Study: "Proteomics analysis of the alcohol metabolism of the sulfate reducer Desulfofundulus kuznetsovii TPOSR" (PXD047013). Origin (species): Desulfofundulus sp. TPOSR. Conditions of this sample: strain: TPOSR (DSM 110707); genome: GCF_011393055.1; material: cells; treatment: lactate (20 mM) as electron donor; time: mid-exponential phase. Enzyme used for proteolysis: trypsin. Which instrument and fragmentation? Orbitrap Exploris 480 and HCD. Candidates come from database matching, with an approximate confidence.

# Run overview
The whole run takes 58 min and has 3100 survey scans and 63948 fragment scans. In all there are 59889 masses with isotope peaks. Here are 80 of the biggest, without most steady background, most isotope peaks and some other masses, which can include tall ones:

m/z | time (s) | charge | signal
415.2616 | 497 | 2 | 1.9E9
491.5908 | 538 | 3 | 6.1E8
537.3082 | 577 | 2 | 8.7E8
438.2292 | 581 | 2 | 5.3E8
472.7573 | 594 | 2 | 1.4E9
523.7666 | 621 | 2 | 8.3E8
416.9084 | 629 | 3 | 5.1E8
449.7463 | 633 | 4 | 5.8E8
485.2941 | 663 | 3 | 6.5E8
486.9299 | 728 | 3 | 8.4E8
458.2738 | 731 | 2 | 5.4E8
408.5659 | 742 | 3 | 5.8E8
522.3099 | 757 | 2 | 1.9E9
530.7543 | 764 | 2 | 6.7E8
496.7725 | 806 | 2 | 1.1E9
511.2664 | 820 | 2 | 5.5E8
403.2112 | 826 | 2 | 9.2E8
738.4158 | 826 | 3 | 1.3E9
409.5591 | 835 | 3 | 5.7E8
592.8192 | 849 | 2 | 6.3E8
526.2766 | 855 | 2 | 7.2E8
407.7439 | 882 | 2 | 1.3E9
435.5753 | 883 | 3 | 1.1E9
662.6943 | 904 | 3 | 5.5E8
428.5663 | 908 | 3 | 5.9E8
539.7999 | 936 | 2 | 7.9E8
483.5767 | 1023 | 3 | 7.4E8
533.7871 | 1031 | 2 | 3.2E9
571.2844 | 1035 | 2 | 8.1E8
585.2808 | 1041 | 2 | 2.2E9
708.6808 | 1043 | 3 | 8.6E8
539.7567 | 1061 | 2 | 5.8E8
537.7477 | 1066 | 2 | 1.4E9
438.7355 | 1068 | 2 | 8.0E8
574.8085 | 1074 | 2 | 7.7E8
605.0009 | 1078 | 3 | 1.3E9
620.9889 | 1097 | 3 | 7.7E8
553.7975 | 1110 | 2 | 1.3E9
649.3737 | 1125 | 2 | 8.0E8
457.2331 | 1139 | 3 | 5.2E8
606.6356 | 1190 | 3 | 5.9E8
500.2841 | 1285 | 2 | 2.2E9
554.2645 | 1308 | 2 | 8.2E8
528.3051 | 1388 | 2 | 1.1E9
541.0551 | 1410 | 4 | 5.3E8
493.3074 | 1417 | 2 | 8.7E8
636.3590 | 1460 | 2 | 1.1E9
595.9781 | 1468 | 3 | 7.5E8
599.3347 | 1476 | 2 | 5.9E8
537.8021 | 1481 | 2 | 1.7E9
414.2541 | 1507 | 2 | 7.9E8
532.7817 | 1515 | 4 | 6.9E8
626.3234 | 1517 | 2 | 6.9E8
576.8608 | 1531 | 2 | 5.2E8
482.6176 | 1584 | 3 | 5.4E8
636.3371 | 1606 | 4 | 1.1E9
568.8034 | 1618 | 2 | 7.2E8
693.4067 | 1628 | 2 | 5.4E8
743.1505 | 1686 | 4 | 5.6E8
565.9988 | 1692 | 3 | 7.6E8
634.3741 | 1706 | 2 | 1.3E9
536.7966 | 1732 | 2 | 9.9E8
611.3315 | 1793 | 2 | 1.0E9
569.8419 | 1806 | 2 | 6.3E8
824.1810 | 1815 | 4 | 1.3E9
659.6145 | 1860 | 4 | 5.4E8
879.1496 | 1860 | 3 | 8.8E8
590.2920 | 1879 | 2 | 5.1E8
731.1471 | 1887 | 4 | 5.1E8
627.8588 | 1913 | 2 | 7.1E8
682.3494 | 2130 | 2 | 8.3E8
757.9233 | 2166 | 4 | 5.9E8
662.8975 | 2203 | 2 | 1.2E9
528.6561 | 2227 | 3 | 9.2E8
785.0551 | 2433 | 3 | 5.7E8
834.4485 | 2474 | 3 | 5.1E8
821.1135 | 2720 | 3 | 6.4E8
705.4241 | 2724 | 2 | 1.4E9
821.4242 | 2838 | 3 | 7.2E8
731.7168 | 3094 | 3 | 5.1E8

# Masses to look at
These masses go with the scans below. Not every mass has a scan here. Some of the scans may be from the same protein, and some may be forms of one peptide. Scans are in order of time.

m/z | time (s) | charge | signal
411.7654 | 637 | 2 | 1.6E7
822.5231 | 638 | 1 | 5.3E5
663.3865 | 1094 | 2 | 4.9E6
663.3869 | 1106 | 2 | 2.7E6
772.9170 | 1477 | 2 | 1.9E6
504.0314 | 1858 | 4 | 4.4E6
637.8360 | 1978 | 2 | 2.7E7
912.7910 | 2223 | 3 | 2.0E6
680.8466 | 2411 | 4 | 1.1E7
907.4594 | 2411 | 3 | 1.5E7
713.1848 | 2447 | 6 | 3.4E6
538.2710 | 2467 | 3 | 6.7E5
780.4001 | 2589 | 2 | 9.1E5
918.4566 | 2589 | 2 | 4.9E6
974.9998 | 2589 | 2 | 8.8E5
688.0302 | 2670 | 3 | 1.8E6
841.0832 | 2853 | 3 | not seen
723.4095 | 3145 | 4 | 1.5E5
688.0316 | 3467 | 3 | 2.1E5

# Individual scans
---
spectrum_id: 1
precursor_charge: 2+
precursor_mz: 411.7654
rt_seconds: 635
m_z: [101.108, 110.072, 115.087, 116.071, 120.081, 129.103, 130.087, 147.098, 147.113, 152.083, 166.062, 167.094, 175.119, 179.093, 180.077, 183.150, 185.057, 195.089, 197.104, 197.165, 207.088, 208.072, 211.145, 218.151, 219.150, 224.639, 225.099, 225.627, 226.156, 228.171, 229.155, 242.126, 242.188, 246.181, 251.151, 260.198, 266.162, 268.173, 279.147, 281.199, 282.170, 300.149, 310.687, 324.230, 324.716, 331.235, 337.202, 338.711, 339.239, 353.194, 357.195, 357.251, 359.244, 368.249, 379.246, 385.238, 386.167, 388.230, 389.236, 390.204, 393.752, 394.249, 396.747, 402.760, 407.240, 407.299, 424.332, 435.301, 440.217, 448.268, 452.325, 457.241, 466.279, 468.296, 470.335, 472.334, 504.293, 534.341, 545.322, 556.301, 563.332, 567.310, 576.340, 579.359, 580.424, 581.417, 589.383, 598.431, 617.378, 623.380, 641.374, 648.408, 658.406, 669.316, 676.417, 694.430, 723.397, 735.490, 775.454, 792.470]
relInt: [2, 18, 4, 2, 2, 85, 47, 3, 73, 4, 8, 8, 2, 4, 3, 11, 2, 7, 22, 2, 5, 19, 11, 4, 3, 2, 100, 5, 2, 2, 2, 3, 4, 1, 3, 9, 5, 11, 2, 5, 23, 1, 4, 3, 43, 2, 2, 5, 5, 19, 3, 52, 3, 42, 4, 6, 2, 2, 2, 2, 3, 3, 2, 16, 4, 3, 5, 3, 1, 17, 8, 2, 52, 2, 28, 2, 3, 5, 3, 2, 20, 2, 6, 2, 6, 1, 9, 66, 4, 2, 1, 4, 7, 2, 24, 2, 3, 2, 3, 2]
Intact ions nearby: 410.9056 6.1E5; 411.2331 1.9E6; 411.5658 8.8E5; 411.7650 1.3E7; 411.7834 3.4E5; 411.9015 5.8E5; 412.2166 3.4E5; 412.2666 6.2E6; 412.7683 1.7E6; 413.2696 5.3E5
Ions assigned: 147.113 y1 | 260.198 y2 | 357.251 y3 | 470.335 y4 | 598.431 y5 | 735.490 y6 | 368.249 y6(2+) | 225.099 b2 | 353.194 b3 | 466.279 b4 | 563.332 b5 | 282.170 b5(2+) | 676.417 b6 | 338.711 b6(2+) | 129.103 y1-H2O | 130.087 y1-NH3 | 242.188 y2-H2O | 339.239 y3-H2O | 452.325 y4-H2O | 207.088 b2-H2O | 448.268 b4-H2O | 224.639 b4-H2O(2+) | 545.322 b5-H2O | 658.406 b6-H2O | 197.104 a2 | 402.760 p-H2O(2+) | 183.150 internal-LP-CO | 211.145 internal-LP | 266.162 internal-HK | 324.230 internal-LPI | 379.246 internal-HKL | 101.108 imm(K) | 110.072 imm(H)
Peptide: SHKLPIK
Probability correct: 99%
Other contenders: -
Source protein: Large ribosomal subunit protein uL16 (rplP, A0A1M6G8I8, Desulfofundulus thermosubterraneus)

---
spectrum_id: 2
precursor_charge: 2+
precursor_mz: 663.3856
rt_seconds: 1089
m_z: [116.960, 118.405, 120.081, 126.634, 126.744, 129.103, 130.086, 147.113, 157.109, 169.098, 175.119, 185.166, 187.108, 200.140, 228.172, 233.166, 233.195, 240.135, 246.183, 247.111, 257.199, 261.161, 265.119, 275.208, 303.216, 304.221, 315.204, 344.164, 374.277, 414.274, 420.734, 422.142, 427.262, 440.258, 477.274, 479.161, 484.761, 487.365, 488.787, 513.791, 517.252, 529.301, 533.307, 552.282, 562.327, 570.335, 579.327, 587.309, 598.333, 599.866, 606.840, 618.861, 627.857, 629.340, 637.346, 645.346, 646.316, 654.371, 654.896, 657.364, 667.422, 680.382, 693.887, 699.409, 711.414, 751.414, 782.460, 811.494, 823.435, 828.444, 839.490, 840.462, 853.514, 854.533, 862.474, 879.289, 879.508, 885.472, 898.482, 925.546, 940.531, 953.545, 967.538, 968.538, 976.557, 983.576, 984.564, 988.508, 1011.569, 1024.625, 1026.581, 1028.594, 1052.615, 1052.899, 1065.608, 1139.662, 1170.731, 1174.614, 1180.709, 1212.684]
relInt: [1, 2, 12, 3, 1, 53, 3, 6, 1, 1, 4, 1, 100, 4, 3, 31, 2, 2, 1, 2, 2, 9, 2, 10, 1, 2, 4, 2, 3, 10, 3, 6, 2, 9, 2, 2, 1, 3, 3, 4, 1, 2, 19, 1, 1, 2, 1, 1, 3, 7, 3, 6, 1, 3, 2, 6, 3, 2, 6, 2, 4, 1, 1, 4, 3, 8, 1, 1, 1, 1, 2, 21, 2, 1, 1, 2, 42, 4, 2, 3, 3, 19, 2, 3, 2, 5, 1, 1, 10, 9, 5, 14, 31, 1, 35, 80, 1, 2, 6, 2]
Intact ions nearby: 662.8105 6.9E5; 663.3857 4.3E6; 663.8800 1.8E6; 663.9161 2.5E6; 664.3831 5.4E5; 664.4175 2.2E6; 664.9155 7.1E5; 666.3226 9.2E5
Ions assigned: 187.108 y2 | 315.204 y3 | 427.262 y8(2+) | 1065.608 y10 | 533.307 y10(2+) | 1212.684 y11 | 606.840 y11(2+) | 261.161 b2 | 629.340 b5 | 839.490 b7 | 940.531 b8 | 1011.569 b9 | 1139.662 b10 | 570.335 b10(2+) | 618.861 b11(2+) | 169.098 y2-H2O | 598.333 y11-NH3(2+) | 233.166 a2 | 983.576 a9 | 654.371 p-H2O(2+) | 200.140 internal-AK | 414.274 internal-ITAK | 579.327 internal-PDRPI | 120.081 imm(F)
Peptide: IFPDRPITAKPA
Probability correct: 99%
Other contenders: -
Source protein: Large ribosomal subunit protein uL16 (rplP, A0A1M6G8I8, Desulfofundulus thermosubterraneus)

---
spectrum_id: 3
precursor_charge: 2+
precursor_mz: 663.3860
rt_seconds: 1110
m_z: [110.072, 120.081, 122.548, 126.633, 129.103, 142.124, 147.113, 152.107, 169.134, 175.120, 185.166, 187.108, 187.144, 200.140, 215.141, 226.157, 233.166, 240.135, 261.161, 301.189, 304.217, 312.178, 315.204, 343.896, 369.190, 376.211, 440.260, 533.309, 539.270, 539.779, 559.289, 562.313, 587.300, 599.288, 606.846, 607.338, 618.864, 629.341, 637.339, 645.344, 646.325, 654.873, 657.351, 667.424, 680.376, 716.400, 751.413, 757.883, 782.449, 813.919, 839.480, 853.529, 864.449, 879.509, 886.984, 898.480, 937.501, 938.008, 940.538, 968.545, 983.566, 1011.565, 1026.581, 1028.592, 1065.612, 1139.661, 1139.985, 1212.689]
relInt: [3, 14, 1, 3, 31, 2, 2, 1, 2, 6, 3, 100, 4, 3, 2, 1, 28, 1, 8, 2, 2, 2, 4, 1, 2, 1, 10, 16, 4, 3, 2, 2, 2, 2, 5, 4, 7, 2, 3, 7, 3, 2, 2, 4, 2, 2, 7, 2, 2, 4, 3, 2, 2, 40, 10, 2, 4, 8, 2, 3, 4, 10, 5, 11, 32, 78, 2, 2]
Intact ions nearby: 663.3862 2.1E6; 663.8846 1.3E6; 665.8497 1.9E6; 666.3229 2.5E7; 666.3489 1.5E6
The same precursor as scan 2 and at about the same time. Shared peaks include that scan's b10, b11(2+), y2, y3, y10, y10(2+), y11 and y11(2+).
Ions assigned: 187.108 y2 | 315.204 y3 | 853.529 y8 | 1065.612 y10 | 533.309 y10(2+) | 1212.689 y11 | 606.846 y11(2+) | 261.161 b2 | 629.341 b5 | 839.480 b7 | 940.538 b8 | 1011.565 b9 | 1139.661 b10 | 618.864 b11(2+) | 233.166 a2 | 983.566 a9 | 654.873 p-NH3(2+) | 187.144 internal-IT-CO | 200.140 internal-AK | 215.141 internal-IT | 226.157 internal-KP | 301.189 internal-TAK | 369.190 internal-PDR | 680.376 internal-PDRPIT | 120.081 imm(F)
Peptide: IFPDRPITAKPA
Probability correct: 99%
Other contenders: -
Source protein: Large ribosomal subunit protein uL16 (rplP, A0A1M6G8I8, Desulfofundulus thermosubterraneus)

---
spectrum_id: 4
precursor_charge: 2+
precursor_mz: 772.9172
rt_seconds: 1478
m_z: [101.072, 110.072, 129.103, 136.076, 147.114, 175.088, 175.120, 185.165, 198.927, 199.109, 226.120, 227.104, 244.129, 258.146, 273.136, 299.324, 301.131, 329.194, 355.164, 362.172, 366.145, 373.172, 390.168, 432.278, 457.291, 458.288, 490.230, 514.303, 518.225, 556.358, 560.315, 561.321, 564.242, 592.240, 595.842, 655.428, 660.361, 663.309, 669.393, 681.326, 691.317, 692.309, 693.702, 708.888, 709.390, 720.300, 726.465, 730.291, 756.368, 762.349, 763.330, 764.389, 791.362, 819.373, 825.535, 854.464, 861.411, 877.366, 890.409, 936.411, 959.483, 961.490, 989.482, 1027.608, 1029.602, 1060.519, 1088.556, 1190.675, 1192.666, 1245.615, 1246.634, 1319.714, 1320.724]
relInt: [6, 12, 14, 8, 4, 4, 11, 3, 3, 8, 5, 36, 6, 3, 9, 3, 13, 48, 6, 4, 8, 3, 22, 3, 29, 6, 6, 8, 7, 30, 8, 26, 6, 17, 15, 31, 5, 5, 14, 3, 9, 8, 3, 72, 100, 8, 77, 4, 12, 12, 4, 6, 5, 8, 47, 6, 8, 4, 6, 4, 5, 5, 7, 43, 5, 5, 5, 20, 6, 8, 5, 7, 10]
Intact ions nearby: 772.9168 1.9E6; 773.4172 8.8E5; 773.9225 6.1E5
Ions assigned: 175.120 y1 | 329.194 y3 | 457.291 y4 | 556.358 y5 | 655.428 y6 | 726.465 y7 | 825.535 y8 | 1027.608 y9 | 514.303 y9(2+) | 1190.675 y10 | 595.842 y10(2+) | 1319.714 y11 | 660.361 y11(2+) | 708.888 y12(2+) | 226.120 b3 | 355.164 b4 | 518.225 b5 | 720.300 b6 | 819.373 b7 | 890.409 b8 | 989.482 b9 | 1088.556 b10 | 101.072 a2 | 490.230 a5 | 692.309 a6 | 199.109 internal-PE-CO | 227.104 internal-PE | 366.145 internal-YW(+15.99) | 390.168 internal-PEY | 592.240 internal-PEYW(+15.99) | 762.349 internal-PEYW(+15.99)VA | 136.076 imm(Y) | 709.390 y12(2+) M+1 | 1320.724 y11 M+1
Peptide: GAPEYW(+15.99)VAVVKPGR
Probability correct: 90%
Other contenders: -
Source protein: Large ribosomal subunit protein uL16 (rplP, A0A1M6G8I8, Desulfofundulus thermosubterraneus)

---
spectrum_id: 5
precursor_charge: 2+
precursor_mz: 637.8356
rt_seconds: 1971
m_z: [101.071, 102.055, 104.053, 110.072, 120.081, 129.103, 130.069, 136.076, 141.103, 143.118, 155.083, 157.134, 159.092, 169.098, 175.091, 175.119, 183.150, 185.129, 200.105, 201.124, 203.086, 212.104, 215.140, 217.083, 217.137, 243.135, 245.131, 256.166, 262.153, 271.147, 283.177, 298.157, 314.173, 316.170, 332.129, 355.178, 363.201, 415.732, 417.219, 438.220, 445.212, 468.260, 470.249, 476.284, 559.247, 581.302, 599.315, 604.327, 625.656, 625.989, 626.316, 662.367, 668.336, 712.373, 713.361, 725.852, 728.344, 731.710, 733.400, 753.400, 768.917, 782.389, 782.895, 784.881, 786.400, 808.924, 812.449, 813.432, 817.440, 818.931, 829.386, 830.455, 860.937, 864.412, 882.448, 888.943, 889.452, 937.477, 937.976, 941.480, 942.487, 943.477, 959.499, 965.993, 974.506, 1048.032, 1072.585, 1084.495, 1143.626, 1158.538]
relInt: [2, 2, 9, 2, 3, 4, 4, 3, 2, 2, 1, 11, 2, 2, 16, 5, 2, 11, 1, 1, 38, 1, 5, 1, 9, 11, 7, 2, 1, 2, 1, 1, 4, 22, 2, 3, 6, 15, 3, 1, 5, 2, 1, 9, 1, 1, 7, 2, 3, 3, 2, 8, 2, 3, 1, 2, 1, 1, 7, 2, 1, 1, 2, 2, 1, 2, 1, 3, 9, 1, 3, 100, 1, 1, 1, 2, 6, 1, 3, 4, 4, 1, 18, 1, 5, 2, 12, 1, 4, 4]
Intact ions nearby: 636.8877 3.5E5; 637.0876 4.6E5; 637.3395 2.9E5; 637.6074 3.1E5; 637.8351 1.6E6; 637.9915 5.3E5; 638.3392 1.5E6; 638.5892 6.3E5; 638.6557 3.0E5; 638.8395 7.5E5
Ions assigned: 175.119 y1 | 262.153 y2 | 363.201 y3 | 476.284 y4 | 662.367 y5 | 733.400 y6 | 830.455 y7 | 415.732 y7(2+) | 959.499 y8 | 1072.585 y9 | 1143.626 y10 | 203.086 b2 | 316.170 b3 | 445.212 b4 | 812.449 y7-H2O | 813.432 y7-NH3 | 941.480 y8-H2O | 298.157 b3-H2O | 175.091 a2 | 417.219 a4 | 141.103 internal-PA-CO | 157.134 internal-AL-CO | 169.098 internal-PA | 185.129 internal-AL | 215.140 internal-IT | 243.135 internal-LE | 314.173 internal-ALE | 355.178 internal-PAW | 468.260 internal-PAWI | 102.055 imm(E) | 104.053 imm(M) | 159.092 imm(W) | 942.487 y8-H2O M+1
Peptide: MALEPAWITSR
Probability correct: 99%
Other contenders: -
Source protein: Large ribosomal subunit protein uL16 (rplP, A0A1M6G8I8, Desulfofundulus thermosubterraneus)

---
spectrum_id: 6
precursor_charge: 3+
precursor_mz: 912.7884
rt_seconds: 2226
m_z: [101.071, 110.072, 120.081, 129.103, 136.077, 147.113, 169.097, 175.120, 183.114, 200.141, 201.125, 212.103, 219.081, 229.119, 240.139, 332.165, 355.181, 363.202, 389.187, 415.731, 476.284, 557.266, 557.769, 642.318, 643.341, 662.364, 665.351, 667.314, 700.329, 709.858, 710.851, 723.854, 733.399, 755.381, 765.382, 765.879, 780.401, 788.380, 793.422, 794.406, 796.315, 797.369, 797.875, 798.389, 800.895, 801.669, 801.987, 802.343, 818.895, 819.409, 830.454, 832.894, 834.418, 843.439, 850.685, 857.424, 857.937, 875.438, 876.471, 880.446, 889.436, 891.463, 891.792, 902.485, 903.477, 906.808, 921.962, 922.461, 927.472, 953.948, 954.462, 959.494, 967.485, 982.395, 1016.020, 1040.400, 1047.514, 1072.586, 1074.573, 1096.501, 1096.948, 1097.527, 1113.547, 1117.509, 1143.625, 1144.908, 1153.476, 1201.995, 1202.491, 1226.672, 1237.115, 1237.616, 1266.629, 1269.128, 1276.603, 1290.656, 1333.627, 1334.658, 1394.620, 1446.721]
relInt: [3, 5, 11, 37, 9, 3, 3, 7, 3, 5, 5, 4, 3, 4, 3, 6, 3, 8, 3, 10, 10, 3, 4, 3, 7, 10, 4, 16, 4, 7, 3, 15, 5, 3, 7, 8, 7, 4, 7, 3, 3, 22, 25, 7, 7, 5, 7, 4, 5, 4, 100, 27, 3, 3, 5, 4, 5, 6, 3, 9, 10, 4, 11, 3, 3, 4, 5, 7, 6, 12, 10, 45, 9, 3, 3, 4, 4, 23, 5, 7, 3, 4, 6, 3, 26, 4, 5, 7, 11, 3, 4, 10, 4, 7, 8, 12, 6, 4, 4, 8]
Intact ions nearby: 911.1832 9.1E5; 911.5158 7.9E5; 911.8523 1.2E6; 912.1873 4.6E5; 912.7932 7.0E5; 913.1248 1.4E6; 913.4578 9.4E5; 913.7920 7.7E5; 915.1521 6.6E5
Against scan 5, this peptide measures about 1461.69 Da heavier. The peaks in common include that scan's y4, y5, y6, y7, y7(2+), y8, y9 and y10.
Ions assigned: 175.120 y1 | 363.202 y3 | 476.284 y4 | 662.364 y5 | 733.399 y6 | 830.454 y7 | 415.731 y7(2+) | 959.494 y8 | 1072.586 y9 | 1143.625 y10 | 1290.656 y11 | 1047.514 y18(2+) | 1269.128 y23(2+) | 200.141 b2 | 643.341 b7 | 780.401 b8 | 927.472 b9 | 1113.547 b11 | 557.266 b11(2+) | 1276.603 b12 | 1333.627 b13 | 667.314 b13(2+) | 1446.721 b14 | 723.854 b14(2+) | 797.369 b15(2+) | 832.894 b16(2+) | 889.436 b17(2+) | 953.948 b18(2+) | 1237.115 y23-CH4SO(2+) | 183.114 b2-NH3 | 240.139 b3-NH3 | 1096.501 b11-NH3 | 788.380 b15-H2O(2+) | 891.463 p-CH4SO(3+) | 169.097 internal-PA | 201.125 internal-EV-CO | 219.081 internal-M(+15.99)A | 229.119 internal-EV | 332.165 internal-LM(+15.99)A | 389.187 internal-GLM(+15.99)A | 110.072 imm(H) | 120.081 imm(F) | 136.077 imm(Y) | 557.769 b11(2+) M+1 | 797.875 b15(2+) M+1 | 891.792 p-CH4SO(3+) M+1 | 1237.616 y23-CH4SO(2+) M+1
Peptide: AKGGTEVHFGEYGLM(+15.99)ALEPAWITSR
Probability correct: 98%
Other contenders: -
Source protein: Large ribosomal subunit protein uL16 (rplP, A0A1M6G8I8, Desulfofundulus thermosubterraneus)

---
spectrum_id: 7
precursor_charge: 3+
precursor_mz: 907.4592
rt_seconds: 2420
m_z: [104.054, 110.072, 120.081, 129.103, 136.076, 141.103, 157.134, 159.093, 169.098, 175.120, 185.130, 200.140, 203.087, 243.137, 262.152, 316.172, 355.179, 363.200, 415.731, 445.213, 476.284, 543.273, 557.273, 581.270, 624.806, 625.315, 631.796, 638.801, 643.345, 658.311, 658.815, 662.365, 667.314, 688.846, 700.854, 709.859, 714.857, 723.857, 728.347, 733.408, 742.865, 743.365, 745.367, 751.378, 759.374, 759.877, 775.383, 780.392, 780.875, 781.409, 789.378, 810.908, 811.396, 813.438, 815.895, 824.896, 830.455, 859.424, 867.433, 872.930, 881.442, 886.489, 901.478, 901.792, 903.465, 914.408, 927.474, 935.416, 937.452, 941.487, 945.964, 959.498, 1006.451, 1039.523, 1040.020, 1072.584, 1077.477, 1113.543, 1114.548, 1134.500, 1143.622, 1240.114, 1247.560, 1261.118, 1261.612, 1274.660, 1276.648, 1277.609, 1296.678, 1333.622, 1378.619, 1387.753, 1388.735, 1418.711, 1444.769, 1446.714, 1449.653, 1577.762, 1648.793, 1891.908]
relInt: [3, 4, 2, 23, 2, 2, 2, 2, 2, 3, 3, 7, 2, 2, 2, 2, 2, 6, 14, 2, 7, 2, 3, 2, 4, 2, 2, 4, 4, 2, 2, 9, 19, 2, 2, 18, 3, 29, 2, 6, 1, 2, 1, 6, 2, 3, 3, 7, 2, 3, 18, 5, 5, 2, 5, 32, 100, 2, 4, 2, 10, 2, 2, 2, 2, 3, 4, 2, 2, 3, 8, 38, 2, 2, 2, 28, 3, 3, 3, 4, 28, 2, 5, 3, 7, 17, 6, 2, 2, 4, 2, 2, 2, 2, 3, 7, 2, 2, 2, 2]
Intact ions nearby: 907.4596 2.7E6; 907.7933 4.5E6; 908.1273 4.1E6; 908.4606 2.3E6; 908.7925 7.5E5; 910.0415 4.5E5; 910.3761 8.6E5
Relative to scan 6, the neutral mass is about 15.99 Da lighter. Recurring here: scan 6's y4, y5, y6, y7, y7(2+), y8, y9 and y10. Shifted by that mass, divided by the ion's charge: that scan's b15(2+) to 789.378, b16(2+) to 824.896, b17(2+) to 881.442, b18(2+) to 945.964, y11 to 1274.660.
Ions assigned: 175.120 y1 | 262.152 y2 | 363.200 y3 | 476.284 y4 | 662.365 y5 | 733.408 y6 | 830.455 y7 | 415.731 y7(2+) | 959.498 y8 | 1072.584 y9 | 1143.622 y10 | 1274.660 y11 | 1387.753 y12 | 1444.769 y13 | 1039.523 y18(2+) | 1261.118 y23(2+) | 200.140 b2 | 643.345 b7 | 927.474 b9 | 1113.543 b11 | 557.273 b11(2+) | 638.801 b12(2+) | 1333.622 b13 | 667.314 b13(2+) | 1446.714 b14 | 723.857 b14(2+) | 1577.762 b15 | 789.378 b15(2+) | 1648.793 b16 | 824.896 b16(2+) | 881.442 b17(2+) | 945.964 b18(2+) | 813.438 y7-NH3 | 941.487 y8-H2O | 658.311 b13-H2O(2+) | 714.857 b14-H2O(2+) | 815.895 b16-H2O(2+) | 872.930 b17-NH3(2+) | 937.452 b18-NH3(2+) | 1418.711 a14 | 901.792 p-NH3(3+) | 141.103 internal-PA-CO | 157.134 internal-AL-CO | 169.098 internal-PA | 185.130 internal-AL | 203.087 internal-MA | 243.137 internal-LE | 316.172 internal-LMA | 355.179 internal-PAW | 445.213 internal-MALE | 104.054 imm(M) | 110.072 imm(H) | 120.081 imm(F) | 136.076 imm(Y) | 159.093 imm(W) | 658.815 b13-H2O(2+) M+1 | 1040.020 y18(2+) M+1 | 1114.548 b11 M+1 | 1261.612 y23(2+) M+1
Peptide: AKGGTEVHFGEYGLMALEPAWITSR
Probability correct: 99%
Other contenders: -
Source protein: Large ribosomal subunit protein uL16 (rplP, A0A1M6G8I8, Desulfofundulus thermosubterraneus)

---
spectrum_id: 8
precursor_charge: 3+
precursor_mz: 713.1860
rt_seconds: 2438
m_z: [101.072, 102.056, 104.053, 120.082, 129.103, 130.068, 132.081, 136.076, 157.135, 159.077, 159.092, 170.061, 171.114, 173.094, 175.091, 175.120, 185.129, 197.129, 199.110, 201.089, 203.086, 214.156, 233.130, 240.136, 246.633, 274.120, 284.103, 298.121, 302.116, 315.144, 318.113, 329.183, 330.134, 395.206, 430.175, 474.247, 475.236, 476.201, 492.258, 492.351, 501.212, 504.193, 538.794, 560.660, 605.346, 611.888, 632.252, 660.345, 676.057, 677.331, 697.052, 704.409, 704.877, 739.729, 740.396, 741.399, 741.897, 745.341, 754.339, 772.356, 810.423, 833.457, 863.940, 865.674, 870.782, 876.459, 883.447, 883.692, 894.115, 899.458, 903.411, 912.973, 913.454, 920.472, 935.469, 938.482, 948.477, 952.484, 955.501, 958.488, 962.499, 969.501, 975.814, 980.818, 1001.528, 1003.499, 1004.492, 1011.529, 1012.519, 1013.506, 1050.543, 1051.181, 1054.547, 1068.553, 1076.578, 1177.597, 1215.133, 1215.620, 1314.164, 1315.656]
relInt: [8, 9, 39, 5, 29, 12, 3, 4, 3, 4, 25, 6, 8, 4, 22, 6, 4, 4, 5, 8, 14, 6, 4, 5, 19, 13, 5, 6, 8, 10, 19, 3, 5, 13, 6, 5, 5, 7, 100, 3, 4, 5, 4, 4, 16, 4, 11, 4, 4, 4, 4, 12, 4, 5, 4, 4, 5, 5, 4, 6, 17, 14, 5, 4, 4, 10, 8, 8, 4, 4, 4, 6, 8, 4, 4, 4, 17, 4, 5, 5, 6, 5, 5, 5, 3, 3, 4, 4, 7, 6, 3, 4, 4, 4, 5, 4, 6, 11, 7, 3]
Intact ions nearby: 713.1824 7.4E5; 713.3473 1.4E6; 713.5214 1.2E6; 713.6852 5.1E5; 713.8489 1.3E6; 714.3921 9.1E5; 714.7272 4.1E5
Ions assigned: none
Peptide: no peptide assigned

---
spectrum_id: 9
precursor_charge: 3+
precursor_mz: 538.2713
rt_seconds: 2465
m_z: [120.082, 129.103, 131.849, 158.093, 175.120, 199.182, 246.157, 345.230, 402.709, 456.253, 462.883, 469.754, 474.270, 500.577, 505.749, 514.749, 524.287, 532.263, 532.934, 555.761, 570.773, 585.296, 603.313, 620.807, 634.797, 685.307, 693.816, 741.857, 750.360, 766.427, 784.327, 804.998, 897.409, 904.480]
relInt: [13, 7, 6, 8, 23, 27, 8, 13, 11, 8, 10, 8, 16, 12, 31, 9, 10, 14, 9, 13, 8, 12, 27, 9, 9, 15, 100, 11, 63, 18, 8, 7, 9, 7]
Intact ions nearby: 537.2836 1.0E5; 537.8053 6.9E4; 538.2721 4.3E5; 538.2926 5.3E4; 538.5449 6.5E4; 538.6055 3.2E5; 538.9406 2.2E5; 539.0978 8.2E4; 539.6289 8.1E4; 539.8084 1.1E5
Ions assigned: 175.120 y1 | 246.157 y2 | 345.230 y3 | 474.270 y4 | 603.313 y5 | 555.761 y10(2+) | 693.816 y12(2+) | 462.883 y12(3+) | 750.360 y13(2+) | 500.577 y13(3+) | 158.093 y1-NH3 | 585.296 y5-H2O | 685.307 y12-NH3(2+) | 199.182 a2 | 532.263 p-H2O(3+) | 120.082 imm(F)
Peptide: ILFELAGIDEEVAR, carrying a calcium ion in place of two protons (+37.947 Da) at an undetermined site
Probability correct: 90%
Other contenders: -
Source protein: Large ribosomal subunit protein uL16 (rplP, A0A1M6G8I8, Desulfofundulus thermosubterraneus)

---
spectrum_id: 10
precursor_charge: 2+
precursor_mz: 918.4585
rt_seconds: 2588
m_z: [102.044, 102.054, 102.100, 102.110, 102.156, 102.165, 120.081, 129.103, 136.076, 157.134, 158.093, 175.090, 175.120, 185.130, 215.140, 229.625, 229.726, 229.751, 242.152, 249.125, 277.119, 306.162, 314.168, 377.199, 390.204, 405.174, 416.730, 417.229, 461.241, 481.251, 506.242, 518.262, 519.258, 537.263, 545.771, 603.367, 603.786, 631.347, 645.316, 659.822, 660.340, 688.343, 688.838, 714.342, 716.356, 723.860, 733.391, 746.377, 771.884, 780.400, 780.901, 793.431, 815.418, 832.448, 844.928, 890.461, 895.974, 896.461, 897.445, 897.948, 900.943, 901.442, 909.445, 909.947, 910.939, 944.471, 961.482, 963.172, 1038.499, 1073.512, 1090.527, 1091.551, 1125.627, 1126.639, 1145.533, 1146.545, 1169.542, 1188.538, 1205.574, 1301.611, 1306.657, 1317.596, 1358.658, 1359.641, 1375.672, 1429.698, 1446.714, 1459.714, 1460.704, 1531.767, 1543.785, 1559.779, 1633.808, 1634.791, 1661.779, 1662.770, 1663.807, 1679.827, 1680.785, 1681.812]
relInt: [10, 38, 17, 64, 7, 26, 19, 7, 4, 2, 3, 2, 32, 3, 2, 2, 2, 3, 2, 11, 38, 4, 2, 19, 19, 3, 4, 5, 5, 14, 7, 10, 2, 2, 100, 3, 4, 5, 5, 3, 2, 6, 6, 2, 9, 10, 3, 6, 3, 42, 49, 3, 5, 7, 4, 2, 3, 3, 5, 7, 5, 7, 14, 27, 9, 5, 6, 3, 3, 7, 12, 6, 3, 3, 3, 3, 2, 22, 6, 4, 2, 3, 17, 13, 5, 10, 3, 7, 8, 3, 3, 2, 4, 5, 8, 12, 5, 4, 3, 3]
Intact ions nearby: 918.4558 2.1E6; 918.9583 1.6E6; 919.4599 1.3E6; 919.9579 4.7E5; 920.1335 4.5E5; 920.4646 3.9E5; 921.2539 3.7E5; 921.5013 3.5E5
Ions assigned: 175.120 y1 | 306.162 y2 | 377.199 y3 | 506.242 y4 | 733.391 y6 | 832.448 y7 | 961.482 y8 | 481.251 y8(2+) | 1090.527 y9 | 545.771 y9(2+) | 1205.574 y10 | 659.822 y11(2+) | 1375.672 y12 | 688.343 y12(2+) | 1446.714 y13 | 723.860 y13(2+) | 1559.779 y14 | 780.400 y14(2+) | 844.928 y15(2+) | 277.119 b2 | 390.204 b3 | 461.241 b4 | 518.262 b5 | 631.347 b6 | 746.377 b7 | 1459.714 b13 | 1661.779 b15 | 158.093 y1-NH3 | 645.316 y5-NH3 | 716.356 y6-NH3 | 815.418 y7-NH3 | 944.471 y8-NH3 | 1073.512 y9-NH3 | 537.263 y9-NH3(2+) | 1188.538 y10-NH3 | 1301.611 y11-NH3 | 1358.658 y12-NH3 | 1429.698 y13-NH3 | 771.884 y14-NH3(2+) | 249.125 a2 | 909.445 p-H2O(2+) | 909.947 p-NH3(2+) | 157.134 internal-LA-CO | 185.130 internal-LA | 242.152 internal-LAG | 102.054 imm(E) | 120.081 imm(F) | 688.838 y12(2+) M+1 | 780.901 y14(2+) M+1 | 1662.770 b15 M+1
Peptide: FELAGIDEEVAREAMR
Probability correct: 99%
Other contenders: -
Source protein: Large ribosomal subunit protein uL16 (rplP, A0A1M6G8I8, Desulfofundulus thermosubterraneus)

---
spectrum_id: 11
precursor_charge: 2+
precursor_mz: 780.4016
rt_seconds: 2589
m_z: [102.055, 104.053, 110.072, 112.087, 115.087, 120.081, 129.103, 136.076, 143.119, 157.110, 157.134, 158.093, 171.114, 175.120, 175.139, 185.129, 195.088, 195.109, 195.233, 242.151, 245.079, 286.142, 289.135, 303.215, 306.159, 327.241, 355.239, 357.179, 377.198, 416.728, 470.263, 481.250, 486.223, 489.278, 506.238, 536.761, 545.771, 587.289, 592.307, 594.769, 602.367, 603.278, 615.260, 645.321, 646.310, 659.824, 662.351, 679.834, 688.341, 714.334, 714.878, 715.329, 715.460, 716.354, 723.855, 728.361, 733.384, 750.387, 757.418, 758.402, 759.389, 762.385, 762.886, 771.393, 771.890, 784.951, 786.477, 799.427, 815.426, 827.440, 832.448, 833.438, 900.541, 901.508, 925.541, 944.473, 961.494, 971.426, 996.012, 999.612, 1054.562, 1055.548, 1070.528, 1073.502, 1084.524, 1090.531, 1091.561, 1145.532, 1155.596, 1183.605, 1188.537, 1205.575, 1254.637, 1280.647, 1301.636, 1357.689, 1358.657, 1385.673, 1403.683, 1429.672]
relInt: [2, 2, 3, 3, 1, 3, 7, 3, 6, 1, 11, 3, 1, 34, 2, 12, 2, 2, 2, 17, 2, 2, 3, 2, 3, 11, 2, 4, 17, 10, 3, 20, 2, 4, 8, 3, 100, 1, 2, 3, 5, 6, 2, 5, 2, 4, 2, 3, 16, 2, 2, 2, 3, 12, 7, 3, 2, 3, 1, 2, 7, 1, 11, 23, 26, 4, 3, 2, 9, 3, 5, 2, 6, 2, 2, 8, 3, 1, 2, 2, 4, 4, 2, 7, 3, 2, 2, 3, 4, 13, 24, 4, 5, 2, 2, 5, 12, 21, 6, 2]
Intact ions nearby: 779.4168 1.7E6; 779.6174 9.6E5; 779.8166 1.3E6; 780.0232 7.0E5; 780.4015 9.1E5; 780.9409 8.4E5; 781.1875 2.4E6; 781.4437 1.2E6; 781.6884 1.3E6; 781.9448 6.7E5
Relative to scan 10, the neutral mass is about 276.11 Da lighter. The two peak together, so the shorter may have broken off the longer in the ion source. Recurring here: scan 10's y8, y8(2+), y9, y9(2+), y10, y11(2+), y12(2+) and y13(2+). Shifted by that mass: scan 10's b4 to 185.129 (b2 here), b5 to 242.151 (b3 here), b6 to 355.239 (b4 here), b7 to 470.263 (b5 here), b13 to 1183.605 (b11 here).
Ions assigned: 175.120 y1 | 306.159 y2 | 377.198 y3 | 506.238 y4 | 662.351 y5 | 733.384 y6 | 832.448 y7 | 416.728 y7(2+) | 961.494 y8 | 481.250 y8(2+) | 1090.531 y9 | 545.771 y9(2+) | 1205.575 y10 | 603.278 y10(2+) | 659.824 y11(2+) | 688.341 y12(2+) | 723.855 y13(2+) | 185.129 b2 | 242.151 b3 | 355.239 b4 | 470.263 b5 | 1054.562 b10 | 1183.605 b11 | 592.307 b11(2+) | 1254.637 b12 | 1385.673 b13 | 157.110 y1-H2O | 158.093 y1-NH3 | 289.135 y2-NH3 | 645.321 y5-NH3 | 716.354 y6-NH3 | 815.426 y7-NH3 | 944.473 y8-NH3 | 1073.502 y9-NH3 | 536.761 y9-H2O(2+) | 1188.537 y10-NH3 | 594.769 y10-NH3(2+) | 1301.636 y11-NH3 | 1358.657 y12-NH3 | 679.834 y12-NH3(2+) | 1429.672 y13-NH3 | 715.329 y13-NH3(2+) | 157.134 a2 | 327.241 a4 | 1357.689 a13 | 771.393 p-H2O(2+) | 771.890 p-NH3(2+) | 143.119 internal-GI-CO | 171.114 internal-GI | 245.079 internal-DE | 286.142 internal-GID | 357.179 internal-AGID | 102.055 imm(E) | 104.053 imm(M) | 112.087 imm(R-NH3)
Peptide: LAGIDEEVAREAMR
Probability correct: 99%
Other contenders: -
Source protein: Large ribosomal subunit protein uL16 (rplP, A0A1M6G8I8, Desulfofundulus thermosubterraneus)

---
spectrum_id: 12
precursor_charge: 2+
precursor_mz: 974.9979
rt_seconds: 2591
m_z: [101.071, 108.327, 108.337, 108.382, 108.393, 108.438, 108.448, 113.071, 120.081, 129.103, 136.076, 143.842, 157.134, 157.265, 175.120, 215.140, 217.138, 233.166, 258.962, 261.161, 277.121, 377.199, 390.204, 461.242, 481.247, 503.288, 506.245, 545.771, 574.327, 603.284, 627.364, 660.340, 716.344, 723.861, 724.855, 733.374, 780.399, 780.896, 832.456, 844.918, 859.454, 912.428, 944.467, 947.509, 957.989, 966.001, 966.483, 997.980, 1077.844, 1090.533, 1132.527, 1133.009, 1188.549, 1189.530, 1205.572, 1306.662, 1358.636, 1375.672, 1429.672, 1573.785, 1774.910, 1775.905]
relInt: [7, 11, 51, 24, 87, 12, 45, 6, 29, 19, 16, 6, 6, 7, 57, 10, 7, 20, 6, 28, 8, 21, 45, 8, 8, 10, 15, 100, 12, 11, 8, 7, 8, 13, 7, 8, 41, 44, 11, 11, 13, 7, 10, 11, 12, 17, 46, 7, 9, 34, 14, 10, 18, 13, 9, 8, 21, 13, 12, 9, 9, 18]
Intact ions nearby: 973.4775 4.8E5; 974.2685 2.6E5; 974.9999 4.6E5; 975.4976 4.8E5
Relative to scan 10, this peptide measures about 113.08 Da heavier. The two peak together, so the shorter may have broken off the longer in the ion source. Shared peaks include that scan's y8(2+), y9, y9(2+), y10, y12, y13(2+), y14(2+) and y15(2+). Shifted by that mass: scan 10's b2 to 390.204 (b3 here), b3 to 503.288 (b4 here), b4 to 574.327 (b5 here), b7 to 859.454 (b8 here).
Ions assigned: 175.120 y1 | 377.199 y3 | 506.245 y4 | 733.374 y6 | 832.456 y7 | 481.247 y8(2+) | 1090.533 y9 | 545.771 y9(2+) | 1205.572 y10 | 603.284 y10(2+) | 1375.672 y12 | 723.861 y13(2+) | 780.399 y14(2+) | 844.918 y15(2+) | 261.161 b2 | 390.204 b3 | 503.288 b4 | 574.327 b5 | 859.454 b8 | 716.344 y6-NH3 | 944.467 y8-NH3 | 1188.549 y10-NH3 | 1358.636 y12-NH3 | 1429.672 y13-NH3 | 233.166 a2 | 966.001 p-H2O(2+) | 966.483 p-NH3(2+) | 277.121 internal-FE | 461.242 internal-FELA | 120.081 imm(F) | 780.896 y14(2+) M+1
Peptide: LFELAGIDEEVAREAMR
Probability correct: 99%
Other contenders: -
Source protein: Large ribosomal subunit protein uL16 (rplP, A0A1M6G8I8, Desulfofundulus thermosubterraneus)

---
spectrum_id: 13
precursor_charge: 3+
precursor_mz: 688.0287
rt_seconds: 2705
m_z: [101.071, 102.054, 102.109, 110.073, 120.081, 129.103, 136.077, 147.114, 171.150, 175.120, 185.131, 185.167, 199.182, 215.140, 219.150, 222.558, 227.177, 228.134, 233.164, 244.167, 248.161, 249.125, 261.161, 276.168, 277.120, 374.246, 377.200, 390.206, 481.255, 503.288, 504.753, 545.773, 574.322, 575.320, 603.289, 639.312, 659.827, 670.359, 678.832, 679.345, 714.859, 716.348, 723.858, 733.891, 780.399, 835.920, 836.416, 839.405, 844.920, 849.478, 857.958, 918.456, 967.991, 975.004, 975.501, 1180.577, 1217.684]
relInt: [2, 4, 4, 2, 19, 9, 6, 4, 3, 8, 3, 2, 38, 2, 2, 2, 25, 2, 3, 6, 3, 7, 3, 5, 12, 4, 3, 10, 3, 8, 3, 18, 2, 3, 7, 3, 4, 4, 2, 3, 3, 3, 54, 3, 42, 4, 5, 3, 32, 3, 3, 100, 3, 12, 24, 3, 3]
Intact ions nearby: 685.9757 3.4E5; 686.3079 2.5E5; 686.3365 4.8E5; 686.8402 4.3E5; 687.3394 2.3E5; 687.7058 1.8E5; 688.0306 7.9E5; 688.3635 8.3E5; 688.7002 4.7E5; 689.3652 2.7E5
Relative to scan 12, the neutral mass is about 113.08 Da heavier. Recurring here: that scan's y1, y3, y8(2+), y9(2+), y10(2+), y13(2+), y14(2+) and y15(2+). Moved by the same mass: scan 12's b2 to 374.246 (b3 here), b3 to 503.288 (b4 here).
Ions assigned: 175.120 y1 | 377.200 y3 | 481.255 y8(2+) | 545.773 y9(2+) | 603.289 y10(2+) | 659.827 y11(2+) | 723.858 y13(2+) | 780.399 y14(2+) | 844.920 y15(2+) | 918.456 y16(2+) | 975.004 y17(2+) | 227.177 b2 | 374.246 b3 | 503.288 b4 | 716.348 y6-NH3 | 714.859 y13-H2O(2+) | 835.920 y15-H2O(2+) | 836.416 y15-NH3(2+) | 199.182 a2 | 185.131 internal-LA | 233.164 internal-LF-CO | 249.125 internal-FE-CO | 261.161 internal-LF | 277.120 internal-FE | 390.206 internal-LFE | 120.081 imm(F) | 975.501 y17(2+) M+1
Peptide: ILFELAGIDEEVAREAMR
Probability correct: 99%
Other contenders: -
Source protein: Large ribosomal subunit protein uL16 (rplP, A0A1M6G8I8, Desulfofundulus thermosubterraneus)

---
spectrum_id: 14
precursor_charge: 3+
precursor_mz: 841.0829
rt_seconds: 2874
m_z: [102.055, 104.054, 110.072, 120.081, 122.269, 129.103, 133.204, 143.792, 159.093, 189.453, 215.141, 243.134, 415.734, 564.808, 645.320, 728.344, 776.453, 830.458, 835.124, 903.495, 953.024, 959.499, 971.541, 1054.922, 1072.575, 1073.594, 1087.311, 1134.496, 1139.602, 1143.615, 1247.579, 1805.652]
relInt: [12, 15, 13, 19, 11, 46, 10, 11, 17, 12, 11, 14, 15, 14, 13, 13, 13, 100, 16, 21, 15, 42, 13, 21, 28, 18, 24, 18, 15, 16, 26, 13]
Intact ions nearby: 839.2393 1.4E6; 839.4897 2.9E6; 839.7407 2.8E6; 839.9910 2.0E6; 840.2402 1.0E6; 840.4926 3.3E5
Relative to scan 7, the neutral mass is about 199.13 Da lighter. Shared peaks include scan 7's y7, y7(2+), y8, y9 and y10. Shifted by that mass: that scan's b9 to 728.344 (b7 here), b13 to 1134.496 (b11 here), b14 to 1247.579 (b12 here).
Ions assigned: 830.458 y7 | 415.734 y7(2+) | 959.499 y8 | 1072.575 y9 | 1143.615 y10 | 728.344 b7 | 1134.496 b11 | 1247.579 b12 | 215.141 internal-IT | 243.134 internal-LE | 102.055 imm(E) | 104.054 imm(M) | 110.072 imm(H) | 120.081 imm(F) | 159.093 imm(W)
Peptide: GGTEVHFGEYGLMALEPAWITSR
Probability correct: 90%
Other contenders: -
Source protein: Large ribosomal subunit protein uL16 (rplP, A0A1M6G8I8, Desulfofundulus thermosubterraneus)

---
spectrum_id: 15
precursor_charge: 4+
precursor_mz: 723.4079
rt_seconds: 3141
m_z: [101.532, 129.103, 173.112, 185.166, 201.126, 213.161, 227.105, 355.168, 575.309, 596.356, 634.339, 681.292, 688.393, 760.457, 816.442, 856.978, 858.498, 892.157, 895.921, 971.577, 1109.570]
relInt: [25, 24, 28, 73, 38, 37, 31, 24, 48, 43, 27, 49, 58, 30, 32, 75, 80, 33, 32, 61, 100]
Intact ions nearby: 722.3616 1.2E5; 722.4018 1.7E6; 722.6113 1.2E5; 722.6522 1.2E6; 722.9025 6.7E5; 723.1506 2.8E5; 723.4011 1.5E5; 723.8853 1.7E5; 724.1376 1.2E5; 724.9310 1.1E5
Ions assigned: none
Peptide: not identified

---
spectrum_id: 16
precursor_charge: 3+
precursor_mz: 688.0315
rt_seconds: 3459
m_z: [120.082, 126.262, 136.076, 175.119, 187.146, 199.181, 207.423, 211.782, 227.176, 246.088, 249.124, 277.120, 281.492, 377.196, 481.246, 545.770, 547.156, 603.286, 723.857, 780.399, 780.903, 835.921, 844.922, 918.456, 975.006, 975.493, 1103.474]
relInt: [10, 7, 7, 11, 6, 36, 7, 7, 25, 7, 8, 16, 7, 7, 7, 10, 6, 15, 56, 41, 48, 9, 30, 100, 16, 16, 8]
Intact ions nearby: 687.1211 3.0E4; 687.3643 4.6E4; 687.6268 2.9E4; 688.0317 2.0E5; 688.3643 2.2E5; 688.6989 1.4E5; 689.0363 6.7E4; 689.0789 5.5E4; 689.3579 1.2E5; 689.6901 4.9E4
The same precursor as scan 13, but 13 min later. Shared peaks include that scan's y8(2+), y9(2+), y10(2+), y13(2+), y14(2+), y15(2+), y16(2+) and y17(2+).
Ions assigned: 175.119 y1 | 377.196 y3 | 481.246 y8(2+) | 545.770 y9(2+) | 603.286 y10(2+) | 723.857 y13(2+) | 780.399 y14(2+) | 844.922 y15(2+) | 918.456 y16(2+) | 975.006 y17(2+) | 227.176 b2 | 835.921 y15-H2O(2+) | 199.181 a2 | 249.124 internal-FE-CO | 277.120 internal-FE | 120.082 imm(F) | 780.903 y14(2+) M+1
Peptide: ILFELAGIDEEVAREAMR
Probability correct: 99%
Other contenders: -
Source protein: Large ribosomal subunit protein uL16 (rplP, A0A1M6G8I8, Desulfofundulus thermosubterraneus)

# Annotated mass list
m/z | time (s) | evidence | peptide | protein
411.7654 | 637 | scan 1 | SHKLPIK | rplP
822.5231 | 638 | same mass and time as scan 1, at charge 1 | SHKLPIK | rplP
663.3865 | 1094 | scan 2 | IFPDRPITAKPA | rplP
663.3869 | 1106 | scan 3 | IFPDRPITAKPA | rplP
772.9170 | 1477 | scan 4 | GAPEYW(+15.99)VAVVKPGR | rplP
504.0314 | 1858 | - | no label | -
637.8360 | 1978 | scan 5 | MALEPAWITSR | rplP
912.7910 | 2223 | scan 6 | AKGGTEVHFGEYGLM(+15.99)ALEPAWITSR | rplP
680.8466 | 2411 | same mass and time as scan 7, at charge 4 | AKGGTEVHFGEYGLMALEPAWITSR | rplP
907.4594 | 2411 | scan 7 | AKGGTEVHFGEYGLMALEPAWITSR | rplP
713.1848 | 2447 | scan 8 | no label | -
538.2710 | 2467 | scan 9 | ILFELAGIDEEVAR and a calcium ion in place of two protons (+37.947 Da), position not fixed by the fragments | rplP
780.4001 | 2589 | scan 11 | LAGIDEEVAREAMR | rplP
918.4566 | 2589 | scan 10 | FELAGIDEEVAREAMR | rplP
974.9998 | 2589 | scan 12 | LFELAGIDEEVAREAMR | rplP
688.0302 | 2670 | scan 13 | ILFELAGIDEEVAREAMR | rplP
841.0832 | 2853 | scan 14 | GGTEVHFGEYGLMALEPAWITSR | rplP
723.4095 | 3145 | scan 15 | no label | -
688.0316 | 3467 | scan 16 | ILFELAGIDEEVAREAMR | rplP

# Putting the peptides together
- Scans 1, 2, 3, 4, 5, 6, 7, 9, 10, 11, 12, 13, 14 and 16: 11 peptides of Large ribosomal subunit protein uL16 (rplP, A0A1M6G8I8, Desulfofundulus thermosubterraneus). These scans cover residues 22-46, 69-80, 89-120 and 123-129 of its 142 residues.